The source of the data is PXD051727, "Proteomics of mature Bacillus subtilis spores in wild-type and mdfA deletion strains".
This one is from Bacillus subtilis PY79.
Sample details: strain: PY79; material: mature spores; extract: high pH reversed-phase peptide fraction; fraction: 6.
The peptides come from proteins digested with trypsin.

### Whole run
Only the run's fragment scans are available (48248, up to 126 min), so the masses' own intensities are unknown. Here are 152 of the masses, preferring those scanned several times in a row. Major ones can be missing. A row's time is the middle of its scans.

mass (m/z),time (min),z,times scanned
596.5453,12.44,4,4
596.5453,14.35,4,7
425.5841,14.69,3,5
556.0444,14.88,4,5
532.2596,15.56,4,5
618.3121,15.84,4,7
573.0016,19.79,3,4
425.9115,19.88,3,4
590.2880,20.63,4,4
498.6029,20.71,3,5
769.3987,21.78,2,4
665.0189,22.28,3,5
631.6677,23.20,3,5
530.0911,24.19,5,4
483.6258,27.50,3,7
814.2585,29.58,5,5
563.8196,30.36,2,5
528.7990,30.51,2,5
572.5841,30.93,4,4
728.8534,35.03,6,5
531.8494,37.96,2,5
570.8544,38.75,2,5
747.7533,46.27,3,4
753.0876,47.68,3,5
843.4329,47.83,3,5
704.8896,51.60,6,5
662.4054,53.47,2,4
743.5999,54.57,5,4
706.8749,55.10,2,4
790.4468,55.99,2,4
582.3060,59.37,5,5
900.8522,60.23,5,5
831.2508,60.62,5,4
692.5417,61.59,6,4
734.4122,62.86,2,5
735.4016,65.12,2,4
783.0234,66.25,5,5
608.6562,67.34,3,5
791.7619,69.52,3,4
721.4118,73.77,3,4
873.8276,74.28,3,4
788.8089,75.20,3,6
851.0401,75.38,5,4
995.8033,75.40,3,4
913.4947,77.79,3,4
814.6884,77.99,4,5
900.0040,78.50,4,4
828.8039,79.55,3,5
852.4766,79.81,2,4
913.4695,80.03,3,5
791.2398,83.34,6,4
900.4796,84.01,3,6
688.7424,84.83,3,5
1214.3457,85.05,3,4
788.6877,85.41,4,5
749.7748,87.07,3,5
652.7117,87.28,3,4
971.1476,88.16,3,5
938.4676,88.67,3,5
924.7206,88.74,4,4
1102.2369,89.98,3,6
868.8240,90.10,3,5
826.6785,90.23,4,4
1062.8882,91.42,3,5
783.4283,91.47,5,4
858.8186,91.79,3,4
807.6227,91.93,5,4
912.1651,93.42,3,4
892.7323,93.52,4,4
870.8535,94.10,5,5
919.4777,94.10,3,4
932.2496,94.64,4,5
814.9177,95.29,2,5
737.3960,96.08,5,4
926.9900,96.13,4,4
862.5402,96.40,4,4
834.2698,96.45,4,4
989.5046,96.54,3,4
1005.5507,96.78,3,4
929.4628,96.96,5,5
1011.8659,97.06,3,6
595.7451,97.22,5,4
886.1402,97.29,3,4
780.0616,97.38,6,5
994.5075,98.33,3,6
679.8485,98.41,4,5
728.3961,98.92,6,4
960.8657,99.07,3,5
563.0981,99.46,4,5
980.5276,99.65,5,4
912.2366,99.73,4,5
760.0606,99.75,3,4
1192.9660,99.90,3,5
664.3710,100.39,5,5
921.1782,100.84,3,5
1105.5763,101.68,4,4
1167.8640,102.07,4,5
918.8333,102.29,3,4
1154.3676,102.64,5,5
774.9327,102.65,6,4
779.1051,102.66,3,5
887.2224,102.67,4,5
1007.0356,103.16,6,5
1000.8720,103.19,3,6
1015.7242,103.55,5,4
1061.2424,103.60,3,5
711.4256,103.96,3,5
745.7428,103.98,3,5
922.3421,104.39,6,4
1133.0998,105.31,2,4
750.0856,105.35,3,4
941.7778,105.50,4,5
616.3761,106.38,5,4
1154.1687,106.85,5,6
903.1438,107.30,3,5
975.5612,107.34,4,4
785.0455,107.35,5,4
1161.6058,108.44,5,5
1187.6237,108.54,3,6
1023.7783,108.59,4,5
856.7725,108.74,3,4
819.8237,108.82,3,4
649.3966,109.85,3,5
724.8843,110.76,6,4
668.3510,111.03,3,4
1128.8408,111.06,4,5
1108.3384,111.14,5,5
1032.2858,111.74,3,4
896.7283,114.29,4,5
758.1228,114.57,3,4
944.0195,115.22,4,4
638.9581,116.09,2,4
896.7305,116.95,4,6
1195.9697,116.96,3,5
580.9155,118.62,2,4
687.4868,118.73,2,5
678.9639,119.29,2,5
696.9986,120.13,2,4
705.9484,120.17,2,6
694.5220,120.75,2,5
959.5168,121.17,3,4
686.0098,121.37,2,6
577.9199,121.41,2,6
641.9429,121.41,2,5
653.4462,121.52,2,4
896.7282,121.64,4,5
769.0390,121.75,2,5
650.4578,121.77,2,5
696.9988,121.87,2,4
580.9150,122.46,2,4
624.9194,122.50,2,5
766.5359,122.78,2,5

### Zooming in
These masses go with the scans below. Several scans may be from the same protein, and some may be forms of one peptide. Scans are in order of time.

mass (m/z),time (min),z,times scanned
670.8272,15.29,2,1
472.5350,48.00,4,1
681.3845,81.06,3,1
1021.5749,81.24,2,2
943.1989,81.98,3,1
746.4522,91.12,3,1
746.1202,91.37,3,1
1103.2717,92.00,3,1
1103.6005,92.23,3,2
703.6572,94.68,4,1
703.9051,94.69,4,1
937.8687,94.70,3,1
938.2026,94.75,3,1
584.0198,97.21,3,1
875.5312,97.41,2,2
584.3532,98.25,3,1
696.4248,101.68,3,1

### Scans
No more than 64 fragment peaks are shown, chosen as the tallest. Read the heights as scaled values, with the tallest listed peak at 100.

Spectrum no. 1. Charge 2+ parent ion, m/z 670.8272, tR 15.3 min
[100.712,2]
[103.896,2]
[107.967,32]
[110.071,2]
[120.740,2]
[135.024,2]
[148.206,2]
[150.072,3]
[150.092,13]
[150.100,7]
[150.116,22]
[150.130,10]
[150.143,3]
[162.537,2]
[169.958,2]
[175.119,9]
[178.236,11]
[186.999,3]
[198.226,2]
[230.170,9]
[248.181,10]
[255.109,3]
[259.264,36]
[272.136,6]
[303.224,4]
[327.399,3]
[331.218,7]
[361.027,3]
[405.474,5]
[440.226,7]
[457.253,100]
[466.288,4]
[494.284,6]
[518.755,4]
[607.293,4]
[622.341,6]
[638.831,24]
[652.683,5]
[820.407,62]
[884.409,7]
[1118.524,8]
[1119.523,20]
Possible identities:
1) (+229.16)-TYQM(+15.99)DPANR	near certain
Fragment matches:
- 175.12: y1
- 230.17: tag ion
- 272.14: y2-NH3
- 303.22: a1
- 331.22: b1
- 440.23: y4-NH3
- 457.25: y4
- 466.29: a2
- 494.28: b2
- 622.34: b3
- 638.83: parent-CH4SO++
- 820.41: b5-CH4SO
- 884.41: b5

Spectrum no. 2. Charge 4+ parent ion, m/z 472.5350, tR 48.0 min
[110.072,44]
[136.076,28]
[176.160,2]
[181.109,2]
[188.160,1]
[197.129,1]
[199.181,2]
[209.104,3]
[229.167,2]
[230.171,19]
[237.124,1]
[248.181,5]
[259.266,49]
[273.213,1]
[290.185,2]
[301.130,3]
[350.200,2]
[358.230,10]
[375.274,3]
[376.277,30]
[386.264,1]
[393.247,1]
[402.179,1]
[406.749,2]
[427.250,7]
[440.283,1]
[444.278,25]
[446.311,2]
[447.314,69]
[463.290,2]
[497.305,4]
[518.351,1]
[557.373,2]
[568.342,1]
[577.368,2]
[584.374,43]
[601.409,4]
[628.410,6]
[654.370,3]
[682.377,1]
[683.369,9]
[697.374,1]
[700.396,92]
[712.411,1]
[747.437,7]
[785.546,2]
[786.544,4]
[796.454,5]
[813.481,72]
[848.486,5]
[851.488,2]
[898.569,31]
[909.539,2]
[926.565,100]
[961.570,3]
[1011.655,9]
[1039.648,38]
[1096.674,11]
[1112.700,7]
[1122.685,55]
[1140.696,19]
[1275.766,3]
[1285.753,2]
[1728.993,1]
Possible identities:
1) (+229.16)-RAGADLIITYHAK(+229.16)	near certain
Fragment matches:
- 110.07: immonium H
- 136.08: immonium Y
- 181.11: int HA-CO
- 209.10: int HA
- 230.17: tag ion
- 301.13: int YH
- 376.28: y1
- 402.18: int TYH
- 440.28: b2-NH3
- 447.31: y2
- 497.31: b3-NH3
- 568.34: b4-NH3
- 584.37: y3
- 683.37: b5-NH3
- 700.40: b5
- 747.44: y4
- 796.45: b6-NH3
- 813.48: b6
- 848.49: y5
- 898.57: a7
- 909.54: b7-NH3
- 926.57: b7
- 961.57: y6
- 1011.66: a8
- 1039.65: b8
- 1112.70: a9
- 1122.69: b9-H2O
- 1140.70: b9
- 1285.75: b10-H2O

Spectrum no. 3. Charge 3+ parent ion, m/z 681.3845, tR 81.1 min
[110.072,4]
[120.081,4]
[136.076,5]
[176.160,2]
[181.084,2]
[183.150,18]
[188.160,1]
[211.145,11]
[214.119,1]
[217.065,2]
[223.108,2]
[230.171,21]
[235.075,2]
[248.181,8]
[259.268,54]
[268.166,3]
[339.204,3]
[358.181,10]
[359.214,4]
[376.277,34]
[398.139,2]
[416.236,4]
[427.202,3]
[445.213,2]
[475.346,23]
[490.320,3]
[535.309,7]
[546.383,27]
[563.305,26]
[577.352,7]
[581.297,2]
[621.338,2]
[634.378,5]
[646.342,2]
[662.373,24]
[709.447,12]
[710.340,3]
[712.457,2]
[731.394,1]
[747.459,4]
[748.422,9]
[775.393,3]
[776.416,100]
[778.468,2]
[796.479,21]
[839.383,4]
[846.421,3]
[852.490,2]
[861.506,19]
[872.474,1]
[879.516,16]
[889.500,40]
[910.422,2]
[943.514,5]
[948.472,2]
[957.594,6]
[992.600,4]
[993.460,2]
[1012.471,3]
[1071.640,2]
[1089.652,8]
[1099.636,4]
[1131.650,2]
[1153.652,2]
Possible identities:
1) (+229.16)-EGFVNIPIM(+15.99)SYAVK(+229.16)	near certain
Fragment matches:
- 120.08: immonium F
- 136.08: immonium Y
- 183.15: int IP-CO
- 211.15: int IP
- 214.12: int VN
- 217.07: int M(+15.99)S-H2O
- 230.17: tag ion
- 235.08: int M(+15.99)S
- 358.18: int PIM(+15.99)
- 359.21: b1
- 376.28: y1
- 398.14: int M(+15.99)SY
- 416.24: b2
- 445.21: int PIM(+15.99)S
- 475.35: y2
- 535.31: a3
- 546.38: y3
- 563.31: b3
- 634.38: a4
- 662.37: b4
- 709.45: y4
- 748.42: a5
- 776.42: b5
- 778.47: y5-H2O
- 796.48: y5
- 861.51: a6
- 872.47: b6-NH3
- 879.52: y6-CH4SO
- 889.50: b6
- 943.51: y6
- 992.60: y7-CH4SO
- 1071.64: a8
- 1089.65: y8-CH4SO
- 1099.64: b8
- 1153.65: y8

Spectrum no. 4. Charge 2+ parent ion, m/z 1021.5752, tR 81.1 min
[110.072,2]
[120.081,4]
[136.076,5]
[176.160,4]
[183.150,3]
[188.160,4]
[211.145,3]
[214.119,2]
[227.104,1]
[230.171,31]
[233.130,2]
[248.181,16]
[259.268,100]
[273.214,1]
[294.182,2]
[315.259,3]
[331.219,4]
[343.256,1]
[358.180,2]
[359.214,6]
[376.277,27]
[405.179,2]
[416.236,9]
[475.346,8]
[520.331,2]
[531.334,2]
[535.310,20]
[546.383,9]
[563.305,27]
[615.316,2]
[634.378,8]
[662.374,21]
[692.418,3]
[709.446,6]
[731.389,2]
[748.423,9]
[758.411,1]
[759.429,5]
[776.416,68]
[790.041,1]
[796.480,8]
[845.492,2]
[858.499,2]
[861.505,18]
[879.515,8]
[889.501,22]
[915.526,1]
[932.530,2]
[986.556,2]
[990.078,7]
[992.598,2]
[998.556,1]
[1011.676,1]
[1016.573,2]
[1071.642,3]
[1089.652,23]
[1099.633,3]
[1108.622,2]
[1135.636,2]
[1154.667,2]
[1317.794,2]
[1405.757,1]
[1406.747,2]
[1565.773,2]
Same neutral mass as scan 3, at another charge and at about the same time. Recurring here: scan 3's b5, b6, b8, y1, y2, y3, y4 and y5.
Possible identities:
1) (+229.16)-EGFVNIPIM(+15.99)SYAVK(+229.16)	near certain
Fragment matches:
- 120.08: immonium F
- 136.08: immonium Y
- 183.15: int IP-CO
- 211.15: int IP
- 214.12: int VN
- 230.17: tag ion
- 331.22: a1
- 358.18: int PIM(+15.99)
- 359.21: b1
- 376.28: y1
- 416.24: b2
- 475.35: y2
- 535.31: a3
- 546.38: y3
- 563.31: b3
- 634.38: a4
- 662.37: b4
- 692.42: y4-NH3
- 709.45: y4
- 748.42: a5
- 758.41: b5-H2O
- 776.42: b5
- 796.48: y5
- 861.51: a6
- 879.52: y6-CH4SO
- 889.50: b6
- 986.56: b7
- 992.60: y7-CH4SO
- 1071.64: a8
- 1089.65: y8-CH4SO
- 1099.63: b8
- 1135.64: y8-H2O
Apparently also in the isolation window: (+229.16)-ITSPMVGTFYASSSPEAGPYVTAGSK(+229.16), 3+, precursor 1021.86. Ions: y3 520.33, b3 531.33, b5 759.43, b6 858.50, b7 915.53, b8 1016.57, y9 1108.62, y12 1405.76

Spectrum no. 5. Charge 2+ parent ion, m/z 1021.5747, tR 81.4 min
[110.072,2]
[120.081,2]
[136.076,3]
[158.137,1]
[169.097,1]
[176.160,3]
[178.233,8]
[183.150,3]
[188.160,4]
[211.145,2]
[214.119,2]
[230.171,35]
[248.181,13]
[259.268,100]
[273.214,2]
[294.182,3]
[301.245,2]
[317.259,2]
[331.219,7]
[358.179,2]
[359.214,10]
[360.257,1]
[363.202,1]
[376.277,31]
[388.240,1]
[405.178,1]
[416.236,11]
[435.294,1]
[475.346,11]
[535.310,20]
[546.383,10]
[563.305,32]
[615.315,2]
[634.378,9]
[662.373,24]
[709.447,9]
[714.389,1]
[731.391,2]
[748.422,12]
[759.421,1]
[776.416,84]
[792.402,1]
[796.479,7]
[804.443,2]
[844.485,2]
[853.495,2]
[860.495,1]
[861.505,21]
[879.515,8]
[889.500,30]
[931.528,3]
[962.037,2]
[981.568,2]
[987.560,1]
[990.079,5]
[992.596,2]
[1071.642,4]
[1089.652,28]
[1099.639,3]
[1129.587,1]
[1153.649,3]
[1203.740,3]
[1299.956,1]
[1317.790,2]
The same precursor as scan 4 and at about the same time. Recurring here: that scan's b5, b6, b8, y1, y2, y3, y4 and y5.
Possible identities:
1) (+229.16)-EGFVNIPIM(+15.99)SYAVK(+229.16)	near certain
Fragment matches:
- 120.08: immonium F
- 136.08: immonium Y
- 183.15: int IP-CO
- 211.15: int IP
- 214.12: int VN
- 230.17: tag ion
- 331.22: a1
- 358.18: int PIM(+15.99)
- 359.21: b1
- 376.28: y1
- 388.24: a2
- 416.24: b2
- 475.35: y2
- 535.31: a3
- 546.38: y3
- 563.31: b3
- 634.38: a4
- 662.37: b4
- 709.45: y4
- 748.42: a5
- 776.42: b5
- 796.48: y5
- 861.51: a6
- 879.52: y6-CH4SO
- 889.50: b6
- 992.60: y7-CH4SO
- 1071.64: a8
- 1089.65: y8-CH4SO
- 1099.64: b8
- 1153.65: y8

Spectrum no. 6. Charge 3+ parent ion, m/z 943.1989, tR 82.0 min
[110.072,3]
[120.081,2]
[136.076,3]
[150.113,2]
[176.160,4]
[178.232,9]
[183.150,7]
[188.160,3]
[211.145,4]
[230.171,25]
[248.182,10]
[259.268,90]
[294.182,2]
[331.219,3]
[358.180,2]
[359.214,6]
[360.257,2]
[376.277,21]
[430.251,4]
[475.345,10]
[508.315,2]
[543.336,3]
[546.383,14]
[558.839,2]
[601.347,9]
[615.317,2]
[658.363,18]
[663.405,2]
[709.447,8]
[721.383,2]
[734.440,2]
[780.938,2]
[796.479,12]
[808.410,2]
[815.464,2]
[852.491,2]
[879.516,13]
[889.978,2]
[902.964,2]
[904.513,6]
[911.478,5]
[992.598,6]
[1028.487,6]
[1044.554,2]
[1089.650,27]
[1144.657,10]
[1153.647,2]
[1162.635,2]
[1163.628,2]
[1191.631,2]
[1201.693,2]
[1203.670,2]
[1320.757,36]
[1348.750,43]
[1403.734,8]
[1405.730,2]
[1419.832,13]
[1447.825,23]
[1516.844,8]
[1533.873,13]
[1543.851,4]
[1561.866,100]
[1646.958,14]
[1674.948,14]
Relative to scan 4, the neutral mass is about 785.44 Da heavier. Recurring here: that scan's b1, y1, y2, y3, y4 and y5. Moved by the same mass: scan 4's b2 to 1201.69 (b7 here), b3 to 1348.75 (b8 here), b4 to 1447.83 (b9 here), b5 to 1561.87 (b10 here), b6 to 1674.95 (b11 here).
Possible identities:
1) (+229.16)-EALDK(+229.16)EGFVNIPIM(+15.99)SYAVK(+229.16)	near certain
Fragment matches:
- 120.08: immonium F
- 136.08: immonium Y
- 183.15: int IP-CO
- 211.15: int IP
- 230.17: tag ion
- 331.22: a1
- 358.18: int PIM(+15.99)
- 359.21: b1
- 376.28: y1
- 430.25: b2
- 475.35: y2
- 508.32: b5++
- 543.34: b3
- 546.38: y3
- 601.35: b7++
- 658.36: b4
- 709.45: y4
- 796.48: y5
- 879.52: y6-CH4SO
- 992.60: y7-CH4SO
- 1089.65: y8-CH4SO
- 1144.66: b6
- 1153.65: y8
- 1201.69: b7
- 1320.76: a8
- 1348.75: b8
- 1419.83: a9
- 1447.83: b9
- 1533.87: a10
- 1543.85: b10-H2O
- 1561.87: b10
- 1646.96: a11
- 1674.95: b11

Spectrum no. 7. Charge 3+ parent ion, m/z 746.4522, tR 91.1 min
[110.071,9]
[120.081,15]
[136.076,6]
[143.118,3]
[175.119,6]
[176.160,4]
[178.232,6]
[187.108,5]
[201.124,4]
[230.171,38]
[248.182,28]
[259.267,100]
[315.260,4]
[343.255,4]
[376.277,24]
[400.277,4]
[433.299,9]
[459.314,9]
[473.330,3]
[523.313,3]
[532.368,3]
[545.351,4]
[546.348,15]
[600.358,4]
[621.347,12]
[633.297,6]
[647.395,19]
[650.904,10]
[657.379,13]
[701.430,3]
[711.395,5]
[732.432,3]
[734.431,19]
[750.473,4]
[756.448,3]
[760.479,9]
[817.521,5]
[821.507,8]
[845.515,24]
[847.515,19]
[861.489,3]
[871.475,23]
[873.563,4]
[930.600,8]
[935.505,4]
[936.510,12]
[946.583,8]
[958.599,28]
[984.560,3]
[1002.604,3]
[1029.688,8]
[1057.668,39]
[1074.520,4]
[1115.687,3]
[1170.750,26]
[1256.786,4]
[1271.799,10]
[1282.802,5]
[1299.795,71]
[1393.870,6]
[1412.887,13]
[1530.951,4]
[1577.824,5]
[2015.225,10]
Possible identities:
1) (+229.16)-EK(+229.16)EIVLEILTSM(+15.99)K(+229.16) isolated at M+1	near certain
Fragment matches:
- 230.17: tag ion
- 376.28: y1
- 459.31: y2-CH4SO
- 523.31: y2
- 546.35: y3-CH4SO
- 647.40: y4-CH4SO
- 711.40: y4
- 760.48: y5-CH4SO
- 817.52: a3
- 845.52: b3
- 873.56: y6-CH4SO
- 930.60: a4
- 958.60: b4
- 1002.60: y7-CH4SO
- 1057.67: b5
- 1115.69: y8-CH4SO
- 1170.75: b6
- 1271.80: a7
- 1299.80: b7
- 1412.89: b8

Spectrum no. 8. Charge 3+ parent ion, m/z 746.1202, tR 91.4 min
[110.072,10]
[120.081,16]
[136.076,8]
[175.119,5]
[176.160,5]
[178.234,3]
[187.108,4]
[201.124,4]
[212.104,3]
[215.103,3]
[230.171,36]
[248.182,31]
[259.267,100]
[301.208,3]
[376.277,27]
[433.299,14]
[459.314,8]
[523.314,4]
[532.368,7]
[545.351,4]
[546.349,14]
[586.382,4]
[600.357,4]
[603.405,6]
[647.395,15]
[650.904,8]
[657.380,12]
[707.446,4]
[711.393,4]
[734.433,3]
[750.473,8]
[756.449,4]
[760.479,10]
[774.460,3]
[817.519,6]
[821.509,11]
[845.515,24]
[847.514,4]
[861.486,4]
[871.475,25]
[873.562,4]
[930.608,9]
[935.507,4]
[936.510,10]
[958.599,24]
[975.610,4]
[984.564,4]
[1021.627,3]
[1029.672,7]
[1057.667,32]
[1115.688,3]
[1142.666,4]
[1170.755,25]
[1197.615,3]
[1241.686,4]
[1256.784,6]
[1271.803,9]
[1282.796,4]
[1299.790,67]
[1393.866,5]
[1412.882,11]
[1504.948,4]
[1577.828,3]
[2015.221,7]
Possible identities:
1) (+229.16)-EK(+229.16)EIVLEILTSM(+15.99)K(+229.16)	near certain
Fragment matches:
- 230.17: tag ion
- 376.28: y1
- 459.31: y2-CH4SO
- 523.31: y2
- 546.35: y3-CH4SO
- 647.40: y4-CH4SO
- 711.39: y4
- 760.48: y5-CH4SO
- 817.52: a3
- 845.52: b3
- 873.56: y6-CH4SO
- 930.61: a4
- 958.60: b4
- 1029.67: a5
- 1057.67: b5
- 1115.69: y8-CH4SO
- 1170.76: b6
- 1271.80: a7
- 1299.79: b7
- 1412.88: b8

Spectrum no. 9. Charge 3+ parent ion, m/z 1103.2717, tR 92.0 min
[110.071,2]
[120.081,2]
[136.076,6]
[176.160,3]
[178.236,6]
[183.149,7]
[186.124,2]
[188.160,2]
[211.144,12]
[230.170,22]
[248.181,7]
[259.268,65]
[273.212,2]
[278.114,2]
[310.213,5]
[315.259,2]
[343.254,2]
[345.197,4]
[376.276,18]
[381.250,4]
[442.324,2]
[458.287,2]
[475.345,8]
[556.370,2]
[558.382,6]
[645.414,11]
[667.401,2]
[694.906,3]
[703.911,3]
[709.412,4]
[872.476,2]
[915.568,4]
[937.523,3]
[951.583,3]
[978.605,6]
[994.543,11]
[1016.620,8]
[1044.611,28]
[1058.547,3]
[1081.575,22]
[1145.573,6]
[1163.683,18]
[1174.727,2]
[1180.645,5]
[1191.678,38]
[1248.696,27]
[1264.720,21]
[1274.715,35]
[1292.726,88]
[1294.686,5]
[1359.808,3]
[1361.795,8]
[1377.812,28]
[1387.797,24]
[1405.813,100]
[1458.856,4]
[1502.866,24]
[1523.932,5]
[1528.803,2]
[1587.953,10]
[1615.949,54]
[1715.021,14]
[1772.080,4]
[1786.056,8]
Possible identities:
1) (+229.16)-DVK(+229.16)NEFTLPLVAYNVSGEYSM(+15.99)VK(+229.16) isolated at M+1	very likely
Fragment matches:
- 120.08: immonium F
- 136.08: immonium Y
- 183.15: int LP-CO
- 211.14: int LP
- 230.17: tag ion
- 278.11: int YN
- 310.21: int PLV
- 345.20: b1
- 376.28: y1
- 381.25: int PLVA
- 458.29: b4++
- 475.35: y2
- 558.38: y3-CH4SO
- 645.41: y4-CH4SO
- 709.41: y4
- 872.48: y5
- 915.57: b4
- 937.52: y6-CH4SO
- 994.54: y7-CH4SO
- 1016.62: a5
- 1044.61: b5
- 1058.55: y7
- 1081.58: y8-CH4SO
- 1145.57: y8
- 1163.68: a6
- 1180.65: y9-CH4SO
- 1191.68: b6
- 1274.72: b7-H2O
- 1292.73: b7
- 1294.69: y10-CH4SO
- 1377.81: a8
- 1387.80: b8-H2O
- 1405.81: b8
- 1502.87: b9
- 1587.95: a10
- 1615.95: b10
- 1715.02: b11
- 1786.06: b12

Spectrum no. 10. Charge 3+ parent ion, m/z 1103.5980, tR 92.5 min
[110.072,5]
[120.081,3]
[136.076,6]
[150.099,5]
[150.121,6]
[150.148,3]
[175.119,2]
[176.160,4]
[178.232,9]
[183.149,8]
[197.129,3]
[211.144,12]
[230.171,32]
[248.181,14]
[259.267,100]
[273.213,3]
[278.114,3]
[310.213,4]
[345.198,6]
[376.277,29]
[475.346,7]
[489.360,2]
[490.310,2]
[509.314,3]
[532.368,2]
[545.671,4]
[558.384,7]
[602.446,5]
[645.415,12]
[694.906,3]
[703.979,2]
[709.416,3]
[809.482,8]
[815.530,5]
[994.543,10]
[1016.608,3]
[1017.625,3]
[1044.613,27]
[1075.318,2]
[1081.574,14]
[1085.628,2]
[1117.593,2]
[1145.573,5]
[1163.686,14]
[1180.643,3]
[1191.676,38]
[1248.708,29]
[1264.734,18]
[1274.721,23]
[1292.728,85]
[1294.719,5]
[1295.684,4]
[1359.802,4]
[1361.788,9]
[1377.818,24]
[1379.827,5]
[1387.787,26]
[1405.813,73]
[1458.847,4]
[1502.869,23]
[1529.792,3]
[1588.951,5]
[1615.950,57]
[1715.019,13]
Possible identities:
1) (+229.16)-DVK(+229.16)NEFTLPLVAYN(+0.98)VSGEYSM(+15.99)VK(+229.16) isolated at M+1	likely
2) (+229.16)-DVK(+229.16)NEFTLPLVAYNVSGEYSM(+15.99)VK(+229.16) isolated at M+2	long shot
Fragment matches for the first candidate:
- 120.08: immonium F
- 136.08: immonium Y
- 183.15: int LP-CO
- 211.14: int LP
- 230.17: tag ion
- 310.21: int PLV
- 345.20: b1
- 376.28: y1
- 475.35: y2
- 558.38: y3-CH4SO
- 645.42: y4-CH4SO
- 709.42: y4
- 994.54: y7-CH4SO
- 1044.61: b5
- 1081.57: y8-CH4SO
- 1145.57: y8
- 1163.69: a6
- 1180.64: y9-CH4SO
- 1191.68: b6
- 1264.73: a7
- 1274.72: b7-H2O
- 1292.73: b7
- 1377.82: a8
- 1405.81: b8
- 1502.87: b9
- 1615.95: b10
- 1715.02: b11

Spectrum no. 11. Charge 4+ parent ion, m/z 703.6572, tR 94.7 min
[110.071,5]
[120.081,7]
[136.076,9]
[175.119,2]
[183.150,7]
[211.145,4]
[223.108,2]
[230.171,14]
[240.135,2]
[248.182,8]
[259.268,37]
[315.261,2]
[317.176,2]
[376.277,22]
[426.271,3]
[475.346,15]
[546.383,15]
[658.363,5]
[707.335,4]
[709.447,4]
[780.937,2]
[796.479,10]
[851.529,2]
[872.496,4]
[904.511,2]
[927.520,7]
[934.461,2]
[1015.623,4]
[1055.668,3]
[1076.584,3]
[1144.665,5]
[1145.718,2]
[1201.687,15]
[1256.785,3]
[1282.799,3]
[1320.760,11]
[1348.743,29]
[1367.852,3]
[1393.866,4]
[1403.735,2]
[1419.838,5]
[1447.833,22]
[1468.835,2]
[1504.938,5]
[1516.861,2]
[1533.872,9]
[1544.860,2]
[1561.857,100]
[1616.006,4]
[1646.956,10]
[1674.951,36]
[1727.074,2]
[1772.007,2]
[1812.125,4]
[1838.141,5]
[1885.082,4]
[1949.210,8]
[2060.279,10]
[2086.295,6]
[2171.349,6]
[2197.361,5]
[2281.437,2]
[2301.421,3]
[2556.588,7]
Against scan 6, the neutral mass is about 15.98 Da lighter. Recurring here: that scan's b9, b10, b11, y1, y2, y3, y4 and y5.
Possible identities:
1) (+229.16)-EALDK(+229.16)EGFVNIPIMSYAVK(+229.16)	near certain
Fragment matches:
- 120.08: immonium F
- 136.08: immonium Y
- 183.15: int IP-CO
- 211.15: int IP
- 230.17: tag ion
- 376.28: y1
- 475.35: y2
- 546.38: y3
- 658.36: b4
- 709.45: y4
- 796.48: y5
- 927.52: y6
- 1015.62: b5
- 1144.67: b6
- 1201.69: b7
- 1419.84: a9
- 1447.83: b9
- 1533.87: a10
- 1561.86: b10
- 1646.96: a11
- 1674.95: b11
- 1772.01: b12
- 1885.08: b13

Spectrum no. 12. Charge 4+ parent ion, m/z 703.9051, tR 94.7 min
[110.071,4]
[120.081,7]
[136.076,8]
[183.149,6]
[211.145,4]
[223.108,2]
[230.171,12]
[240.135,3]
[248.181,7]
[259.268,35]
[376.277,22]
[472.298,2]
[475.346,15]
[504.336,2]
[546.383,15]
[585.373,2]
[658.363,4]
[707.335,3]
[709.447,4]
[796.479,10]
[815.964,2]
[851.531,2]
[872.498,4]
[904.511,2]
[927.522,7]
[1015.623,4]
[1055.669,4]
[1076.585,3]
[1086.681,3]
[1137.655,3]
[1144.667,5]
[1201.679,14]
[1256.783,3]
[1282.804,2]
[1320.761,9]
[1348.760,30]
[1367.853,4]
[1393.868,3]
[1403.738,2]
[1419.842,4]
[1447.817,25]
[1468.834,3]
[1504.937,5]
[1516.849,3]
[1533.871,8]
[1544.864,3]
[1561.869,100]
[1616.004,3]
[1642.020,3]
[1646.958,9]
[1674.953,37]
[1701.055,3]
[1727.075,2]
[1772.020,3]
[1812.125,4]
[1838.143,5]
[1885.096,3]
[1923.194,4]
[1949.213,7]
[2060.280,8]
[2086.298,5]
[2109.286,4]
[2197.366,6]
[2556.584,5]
Possible identities:
1) (+229.16)-EALDK(+229.16)EGFVNIPIMSYAVK(+229.16) isolated at M+1	near certain
Fragment matches:
- 120.08: immonium F
- 136.08: immonium Y
- 183.15: int IP-CO
- 211.15: int IP
- 230.17: tag ion
- 376.28: y1
- 475.35: y2
- 546.38: y3
- 658.36: b4
- 709.45: y4
- 796.48: y5
- 927.52: y6
- 1015.62: b5
- 1137.66: y8
- 1144.67: b6
- 1201.68: b7
- 1320.76: a8
- 1348.76: b8
- 1447.82: b9
- 1533.87: a10
- 1561.87: b10
- 1646.96: a11
- 1674.95: b11
- 1772.02: b12
- 1885.10: b13

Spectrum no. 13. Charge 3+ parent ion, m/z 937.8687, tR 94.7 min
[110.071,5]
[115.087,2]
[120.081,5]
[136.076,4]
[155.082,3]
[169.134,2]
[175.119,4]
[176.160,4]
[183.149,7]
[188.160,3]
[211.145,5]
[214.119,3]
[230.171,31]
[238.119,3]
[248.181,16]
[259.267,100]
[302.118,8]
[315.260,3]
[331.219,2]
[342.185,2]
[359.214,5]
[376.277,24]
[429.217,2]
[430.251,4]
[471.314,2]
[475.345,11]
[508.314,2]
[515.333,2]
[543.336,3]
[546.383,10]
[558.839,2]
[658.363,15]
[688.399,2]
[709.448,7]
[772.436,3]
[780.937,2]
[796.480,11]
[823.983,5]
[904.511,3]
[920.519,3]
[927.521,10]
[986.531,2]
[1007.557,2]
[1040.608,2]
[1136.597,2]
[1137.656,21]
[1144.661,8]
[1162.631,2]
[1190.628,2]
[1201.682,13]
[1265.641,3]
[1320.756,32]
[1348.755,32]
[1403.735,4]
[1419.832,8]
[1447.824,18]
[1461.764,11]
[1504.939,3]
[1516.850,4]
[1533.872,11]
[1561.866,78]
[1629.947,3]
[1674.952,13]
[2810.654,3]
Same neutral mass as scan 11, in a different charge state and at about the same time. Shared peaks include that scan's b10, b11, y1, y2, y3, y4, y5 and y6.
Possible identities:
1) (+229.16)-EALDK(+229.16)EGFVNIPIMSYAVK(+229.16)	near certain
Fragment matches:
- 120.08: immonium F
- 136.08: immonium Y
- 183.15: int IP-CO
- 211.15: int IP
- 214.12: int VN
- 230.17: tag ion
- 331.22: a1
- 342.19: int PIM
- 359.21: b1
- 376.28: y1
- 429.22: int PIMS
- 430.25: b2
- 475.35: y2
- 508.31: b5++
- 543.34: b3
- 546.38: y3
- 658.36: b4
- 709.45: y4
- 772.44: b10-H2O++
- 796.48: y5
- 927.52: y6
- 1040.61: y7
- 1137.66: y8
- 1144.66: b6
- 1201.68: b7
- 1320.76: a8
- 1348.76: b8
- 1419.83: a9
- 1447.82: b9
- 1533.87: a10
- 1561.87: b10
- 1674.95: b11

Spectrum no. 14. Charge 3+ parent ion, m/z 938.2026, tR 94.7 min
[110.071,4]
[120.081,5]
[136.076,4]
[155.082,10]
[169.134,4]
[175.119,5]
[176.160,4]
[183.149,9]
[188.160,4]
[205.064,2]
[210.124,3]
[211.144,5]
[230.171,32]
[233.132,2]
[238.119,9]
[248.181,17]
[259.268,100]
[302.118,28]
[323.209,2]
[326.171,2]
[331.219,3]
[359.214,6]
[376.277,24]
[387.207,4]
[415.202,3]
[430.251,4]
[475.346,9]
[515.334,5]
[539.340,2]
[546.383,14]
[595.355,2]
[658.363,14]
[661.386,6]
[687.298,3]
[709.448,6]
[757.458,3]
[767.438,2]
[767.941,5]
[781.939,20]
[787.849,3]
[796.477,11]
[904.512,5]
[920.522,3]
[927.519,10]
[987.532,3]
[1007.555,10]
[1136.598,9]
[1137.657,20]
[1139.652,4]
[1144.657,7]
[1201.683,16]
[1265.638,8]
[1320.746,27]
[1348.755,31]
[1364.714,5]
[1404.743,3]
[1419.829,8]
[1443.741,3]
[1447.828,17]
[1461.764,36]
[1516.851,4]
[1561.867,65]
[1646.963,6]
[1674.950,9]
Possible identities:
1) (+229.16)-EALDK(+229.16)EGFVNIPIMSYAVK(+229.16) isolated at M+1	near certain
Fragment matches:
- 120.08: immonium F
- 136.08: immonium Y
- 230.17: tag ion
- 331.22: a1
- 359.21: b1
- 376.28: y1
- 430.25: b2
- 475.35: y2
- 546.38: y3
- 658.36: b4
- 709.45: y4
- 796.48: y5
- 927.52: y6
- 1137.66: y8
- 1144.66: b6
- 1201.68: b7
- 1348.76: b8
- 1419.83: a9
- 1447.83: b9
- 1561.87: b10
- 1646.96: a11
- 1674.95: b11

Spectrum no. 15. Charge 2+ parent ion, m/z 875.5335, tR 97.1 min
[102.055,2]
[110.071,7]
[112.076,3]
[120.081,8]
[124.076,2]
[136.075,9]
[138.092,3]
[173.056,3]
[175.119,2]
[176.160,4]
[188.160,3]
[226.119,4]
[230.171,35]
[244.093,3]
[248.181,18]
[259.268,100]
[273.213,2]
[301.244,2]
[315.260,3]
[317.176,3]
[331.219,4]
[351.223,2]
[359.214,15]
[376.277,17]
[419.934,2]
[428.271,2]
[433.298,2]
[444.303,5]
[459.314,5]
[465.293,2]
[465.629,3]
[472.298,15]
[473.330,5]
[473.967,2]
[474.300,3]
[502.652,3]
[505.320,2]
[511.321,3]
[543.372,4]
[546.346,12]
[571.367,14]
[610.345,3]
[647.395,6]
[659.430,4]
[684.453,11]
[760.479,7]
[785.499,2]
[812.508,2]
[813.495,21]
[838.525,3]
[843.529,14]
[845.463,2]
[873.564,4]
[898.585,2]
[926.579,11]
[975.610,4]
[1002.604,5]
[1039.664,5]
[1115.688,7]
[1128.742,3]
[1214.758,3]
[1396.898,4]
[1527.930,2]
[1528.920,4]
Against scan 8, the neutral mass is about 486.29 Da lighter. Shared peaks include scan 8's y1. Shifted by that mass: that scan's b5 to 571.37 (b3 here), b6 to 684.45 (b4 here), b7 to 813.50 (b5 here), b8 to 926.58 (b6 here).
Possible identities:
1) (+229.16)-EIVLEILTSM(+15.99)K(+229.16)	very likely
Fragment matches:
- 102.06: immonium E
- 230.17: tag ion
- 331.22: a1
- 359.21: b1
- 376.28: y1
- 444.30: a2
- 459.31: y2-CH4SO
- 472.30: b2
- 543.37: a3
- 546.35: y3-CH4SO
- 571.37: b3
- 610.35: y3
- 647.40: y4-CH4SO
- 684.45: b4
- 760.48: y5-CH4SO
- 785.50: a5
- 813.50: b5
- 843.53: parent-CH4SO++
- 873.56: y6-CH4SO
- 898.59: a6
- 926.58: b6
- 1002.60: y7-CH4SO
- 1039.66: b7
- 1115.69: y8-CH4SO
- 1214.76: y9-CH4SO

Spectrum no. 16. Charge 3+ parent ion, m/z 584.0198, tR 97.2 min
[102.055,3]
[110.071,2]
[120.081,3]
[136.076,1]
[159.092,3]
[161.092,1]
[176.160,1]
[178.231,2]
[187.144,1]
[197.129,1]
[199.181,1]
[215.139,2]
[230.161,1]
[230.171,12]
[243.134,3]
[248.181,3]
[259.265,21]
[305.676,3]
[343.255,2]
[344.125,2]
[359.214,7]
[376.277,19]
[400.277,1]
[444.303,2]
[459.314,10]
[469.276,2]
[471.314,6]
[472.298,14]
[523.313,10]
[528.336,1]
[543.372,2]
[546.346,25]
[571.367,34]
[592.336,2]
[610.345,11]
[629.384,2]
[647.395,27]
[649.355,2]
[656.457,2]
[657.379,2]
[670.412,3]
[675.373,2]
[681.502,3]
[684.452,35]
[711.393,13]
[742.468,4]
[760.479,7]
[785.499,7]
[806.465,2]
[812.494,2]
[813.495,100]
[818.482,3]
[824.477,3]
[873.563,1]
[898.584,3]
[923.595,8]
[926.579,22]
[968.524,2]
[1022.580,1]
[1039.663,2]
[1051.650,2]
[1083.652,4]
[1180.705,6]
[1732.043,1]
Same neutral mass as scan 15, at another charge and at about the same time. The peaks in common include scan 15's b2, b3, b4, b5, b6, b7, y1 and y3.
Possible identities:
1) (+229.16)-EIVLEILTSM(+15.99)K(+229.16)	near certain
Fragment matches:
- 102.06: immonium E
- 187.14: int LT-CO
- 197.13: int LT-H2O
- 215.14: int LT
- 230.17: tag ion
- 243.13: int LE
- 305.68: y3++
- 359.21: b1
- 376.28: y1
- 444.30: a2
- 459.31: y2-CH4SO
- 472.30: b2
- 523.31: y2
- 543.37: a3
- 546.35: y3-CH4SO
- 571.37: b3
- 592.34: y3-H2O
- 610.35: y3
- 647.40: y4-CH4SO
- 656.46: a4
- 684.45: b4
- 711.39: y4
- 760.48: y5-CH4SO
- 785.50: a5
- 806.47: y5-H2O
- 813.50: b5
- 824.48: y5
- 873.56: y6-CH4SO
- 898.58: a6
- 926.58: b6
- 1039.66: b7

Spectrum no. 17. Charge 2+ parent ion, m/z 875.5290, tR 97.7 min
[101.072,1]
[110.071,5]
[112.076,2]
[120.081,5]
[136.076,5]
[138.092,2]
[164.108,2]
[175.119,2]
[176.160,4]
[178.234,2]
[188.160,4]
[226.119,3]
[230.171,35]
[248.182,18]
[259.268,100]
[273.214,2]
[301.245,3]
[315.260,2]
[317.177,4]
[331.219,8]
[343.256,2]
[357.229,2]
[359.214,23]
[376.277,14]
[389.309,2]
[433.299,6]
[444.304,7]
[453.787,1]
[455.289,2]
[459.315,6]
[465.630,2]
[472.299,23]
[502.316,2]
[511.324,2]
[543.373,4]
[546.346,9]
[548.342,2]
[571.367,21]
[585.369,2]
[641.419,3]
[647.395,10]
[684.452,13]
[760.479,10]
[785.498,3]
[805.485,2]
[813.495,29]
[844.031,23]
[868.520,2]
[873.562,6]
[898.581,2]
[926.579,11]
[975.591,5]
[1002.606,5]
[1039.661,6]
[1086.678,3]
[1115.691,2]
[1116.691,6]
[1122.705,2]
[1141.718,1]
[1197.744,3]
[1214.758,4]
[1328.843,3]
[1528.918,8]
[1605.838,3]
Same neutral mass as scan 16, at another charge and at about the same time. Recurring here: that scan's b1, b2, b3, b4, b5, b6, b7 and y1.
Possible identities:
1) (+229.16)-EIVLEILTSM(+15.99)K(+229.16)	near certain
Fragment matches:
- 230.17: tag ion
- 331.22: a1
- 359.21: b1
- 376.28: y1
- 444.30: a2
- 455.29: int IVLE
- 459.32: y2-CH4SO
- 472.30: b2
- 543.37: a3
- 546.35: y3-CH4SO
- 571.37: b3
- 647.40: y4-CH4SO
- 684.45: b4
- 760.48: y5-CH4SO
- 785.50: a5
- 813.50: b5
- 873.56: y6-CH4SO
- 898.58: a6
- 926.58: b6
- 1002.61: y7-CH4SO
- 1039.66: b7
- 1115.69: y8-CH4SO
- 1122.71: b8-H2O
- 1214.76: y9-CH4SO

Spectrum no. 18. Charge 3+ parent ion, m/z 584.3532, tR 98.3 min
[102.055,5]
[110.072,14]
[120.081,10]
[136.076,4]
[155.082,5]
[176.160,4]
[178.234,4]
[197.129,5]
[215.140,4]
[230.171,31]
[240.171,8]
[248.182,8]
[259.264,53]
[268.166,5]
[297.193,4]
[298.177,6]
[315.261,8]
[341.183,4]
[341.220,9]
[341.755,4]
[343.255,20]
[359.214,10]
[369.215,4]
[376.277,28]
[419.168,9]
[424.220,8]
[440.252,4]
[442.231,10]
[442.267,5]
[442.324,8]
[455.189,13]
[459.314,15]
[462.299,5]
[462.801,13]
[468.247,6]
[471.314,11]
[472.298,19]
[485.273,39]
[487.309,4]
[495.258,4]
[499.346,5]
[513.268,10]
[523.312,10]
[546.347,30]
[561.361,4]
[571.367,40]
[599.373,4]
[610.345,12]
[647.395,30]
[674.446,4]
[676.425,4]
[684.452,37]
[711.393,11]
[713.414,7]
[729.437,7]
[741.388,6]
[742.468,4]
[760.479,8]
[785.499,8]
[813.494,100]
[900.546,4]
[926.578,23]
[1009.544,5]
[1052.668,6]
Possible identities:
1) (+229.16)-EIVLEILTSM(+15.99)K(+229.16) isolated at M+1	near certain
Fragment matches:
- 102.06: immonium E
- 230.17: tag ion
- 359.21: b1
- 376.28: y1
- 459.31: y2-CH4SO
- 472.30: b2
- 523.31: y2
- 546.35: y3-CH4SO
- 571.37: b3
- 610.35: y3
- 647.40: y4-CH4SO
- 684.45: b4
- 711.39: y4
- 760.48: y5-CH4SO
- 785.50: a5
- 813.49: b5
- 926.58: b6

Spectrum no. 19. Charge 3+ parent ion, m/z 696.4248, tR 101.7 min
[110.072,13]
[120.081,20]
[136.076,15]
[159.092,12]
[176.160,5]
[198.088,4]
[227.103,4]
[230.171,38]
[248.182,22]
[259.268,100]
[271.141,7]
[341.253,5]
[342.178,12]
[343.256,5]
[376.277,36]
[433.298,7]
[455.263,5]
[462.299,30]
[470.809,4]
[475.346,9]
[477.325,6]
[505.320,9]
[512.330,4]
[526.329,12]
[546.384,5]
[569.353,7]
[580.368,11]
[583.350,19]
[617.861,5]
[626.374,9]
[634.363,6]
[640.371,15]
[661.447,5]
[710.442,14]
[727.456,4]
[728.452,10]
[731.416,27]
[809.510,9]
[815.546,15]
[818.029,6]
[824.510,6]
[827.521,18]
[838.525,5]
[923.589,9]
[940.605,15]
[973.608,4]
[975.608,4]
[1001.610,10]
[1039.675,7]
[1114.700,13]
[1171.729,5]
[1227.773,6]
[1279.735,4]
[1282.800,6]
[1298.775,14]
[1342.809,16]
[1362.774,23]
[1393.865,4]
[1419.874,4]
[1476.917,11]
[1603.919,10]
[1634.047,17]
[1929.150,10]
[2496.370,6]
Possible identities:
1) (+229.16)-LGIQSVIVFGIPEEK(+229.16)	near certain
Fragment matches:
- 120.08: immonium F
- 230.17: tag ion
- 343.26: b1
- 376.28: y1
- 505.32: y2
- 634.36: y3
- 710.44: b5-H2O
- 728.45: b5
- 731.42: y4
- 809.51: b6-H2O
- 827.52: b6
- 940.61: b7
- 1039.68: b8

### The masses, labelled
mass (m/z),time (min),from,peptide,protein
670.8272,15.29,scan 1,(+229.16)-TYQM(+15.99)DPANR,hemB
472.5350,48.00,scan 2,(+229.16)-RAGADLIITYHAK(+229.16),hemB
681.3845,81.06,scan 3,(+229.16)-EGFVNIPIM(+15.99)SYAVK(+229.16),hemB
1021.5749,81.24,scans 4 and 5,(+229.16)-EGFVNIPIM(+15.99)SYAVK(+229.16),hemB
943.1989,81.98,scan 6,(+229.16)-EALDK(+229.16)EGFVNIPIM(+15.99)SYAVK(+229.16),hemB
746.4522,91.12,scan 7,(+229.16)-EK(+229.16)EIVLEILTSM(+15.99)K(+229.16) isolated at M+1,hemB
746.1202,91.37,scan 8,(+229.16)-EK(+229.16)EIVLEILTSM(+15.99)K(+229.16),hemB
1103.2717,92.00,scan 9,(+229.16)-DVK(+229.16)NEFTLPLVAYNVSGEYSM(+15.99)VK(+229.16) isolated at M+1,hemB
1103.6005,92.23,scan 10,(+229.16)-DVK(+229.16)NEFTLPLVAYN(+0.98)VSGEYSM(+15.99)VK(+229.16) isolated at M+1 (uncertain),hemB
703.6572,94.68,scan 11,(+229.16)-EALDK(+229.16)EGFVNIPIMSYAVK(+229.16),hemB
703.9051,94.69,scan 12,(+229.16)-EALDK(+229.16)EGFVNIPIMSYAVK(+229.16) isolated at M+1,hemB
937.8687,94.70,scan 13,(+229.16)-EALDK(+229.16)EGFVNIPIMSYAVK(+229.16),hemB
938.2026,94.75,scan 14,(+229.16)-EALDK(+229.16)EGFVNIPIMSYAVK(+229.16) isolated at M+1,hemB
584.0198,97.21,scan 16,(+229.16)-EIVLEILTSM(+15.99)K(+229.16),hemB
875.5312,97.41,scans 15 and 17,(+229.16)-EIVLEILTSM(+15.99)K(+229.16),hemB
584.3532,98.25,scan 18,(+229.16)-EIVLEILTSM(+15.99)K(+229.16) isolated at M+1,hemB
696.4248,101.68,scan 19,(+229.16)-LGIQSVIVFGIPEEK(+229.16),hemB

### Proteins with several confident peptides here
- Scans 1, 2, 3, 4, 5, 6, 7, 8, 9, 10, 11, 12, 13, 14, 15, 16, 17, 18 and 19: 8 peptides of Delta-aminolevulinic acid dehydratase (hemB, P30950). These scans cover residues 71-85, 177-195, 219-227, 259-281 and 291-316 of its 324 residues.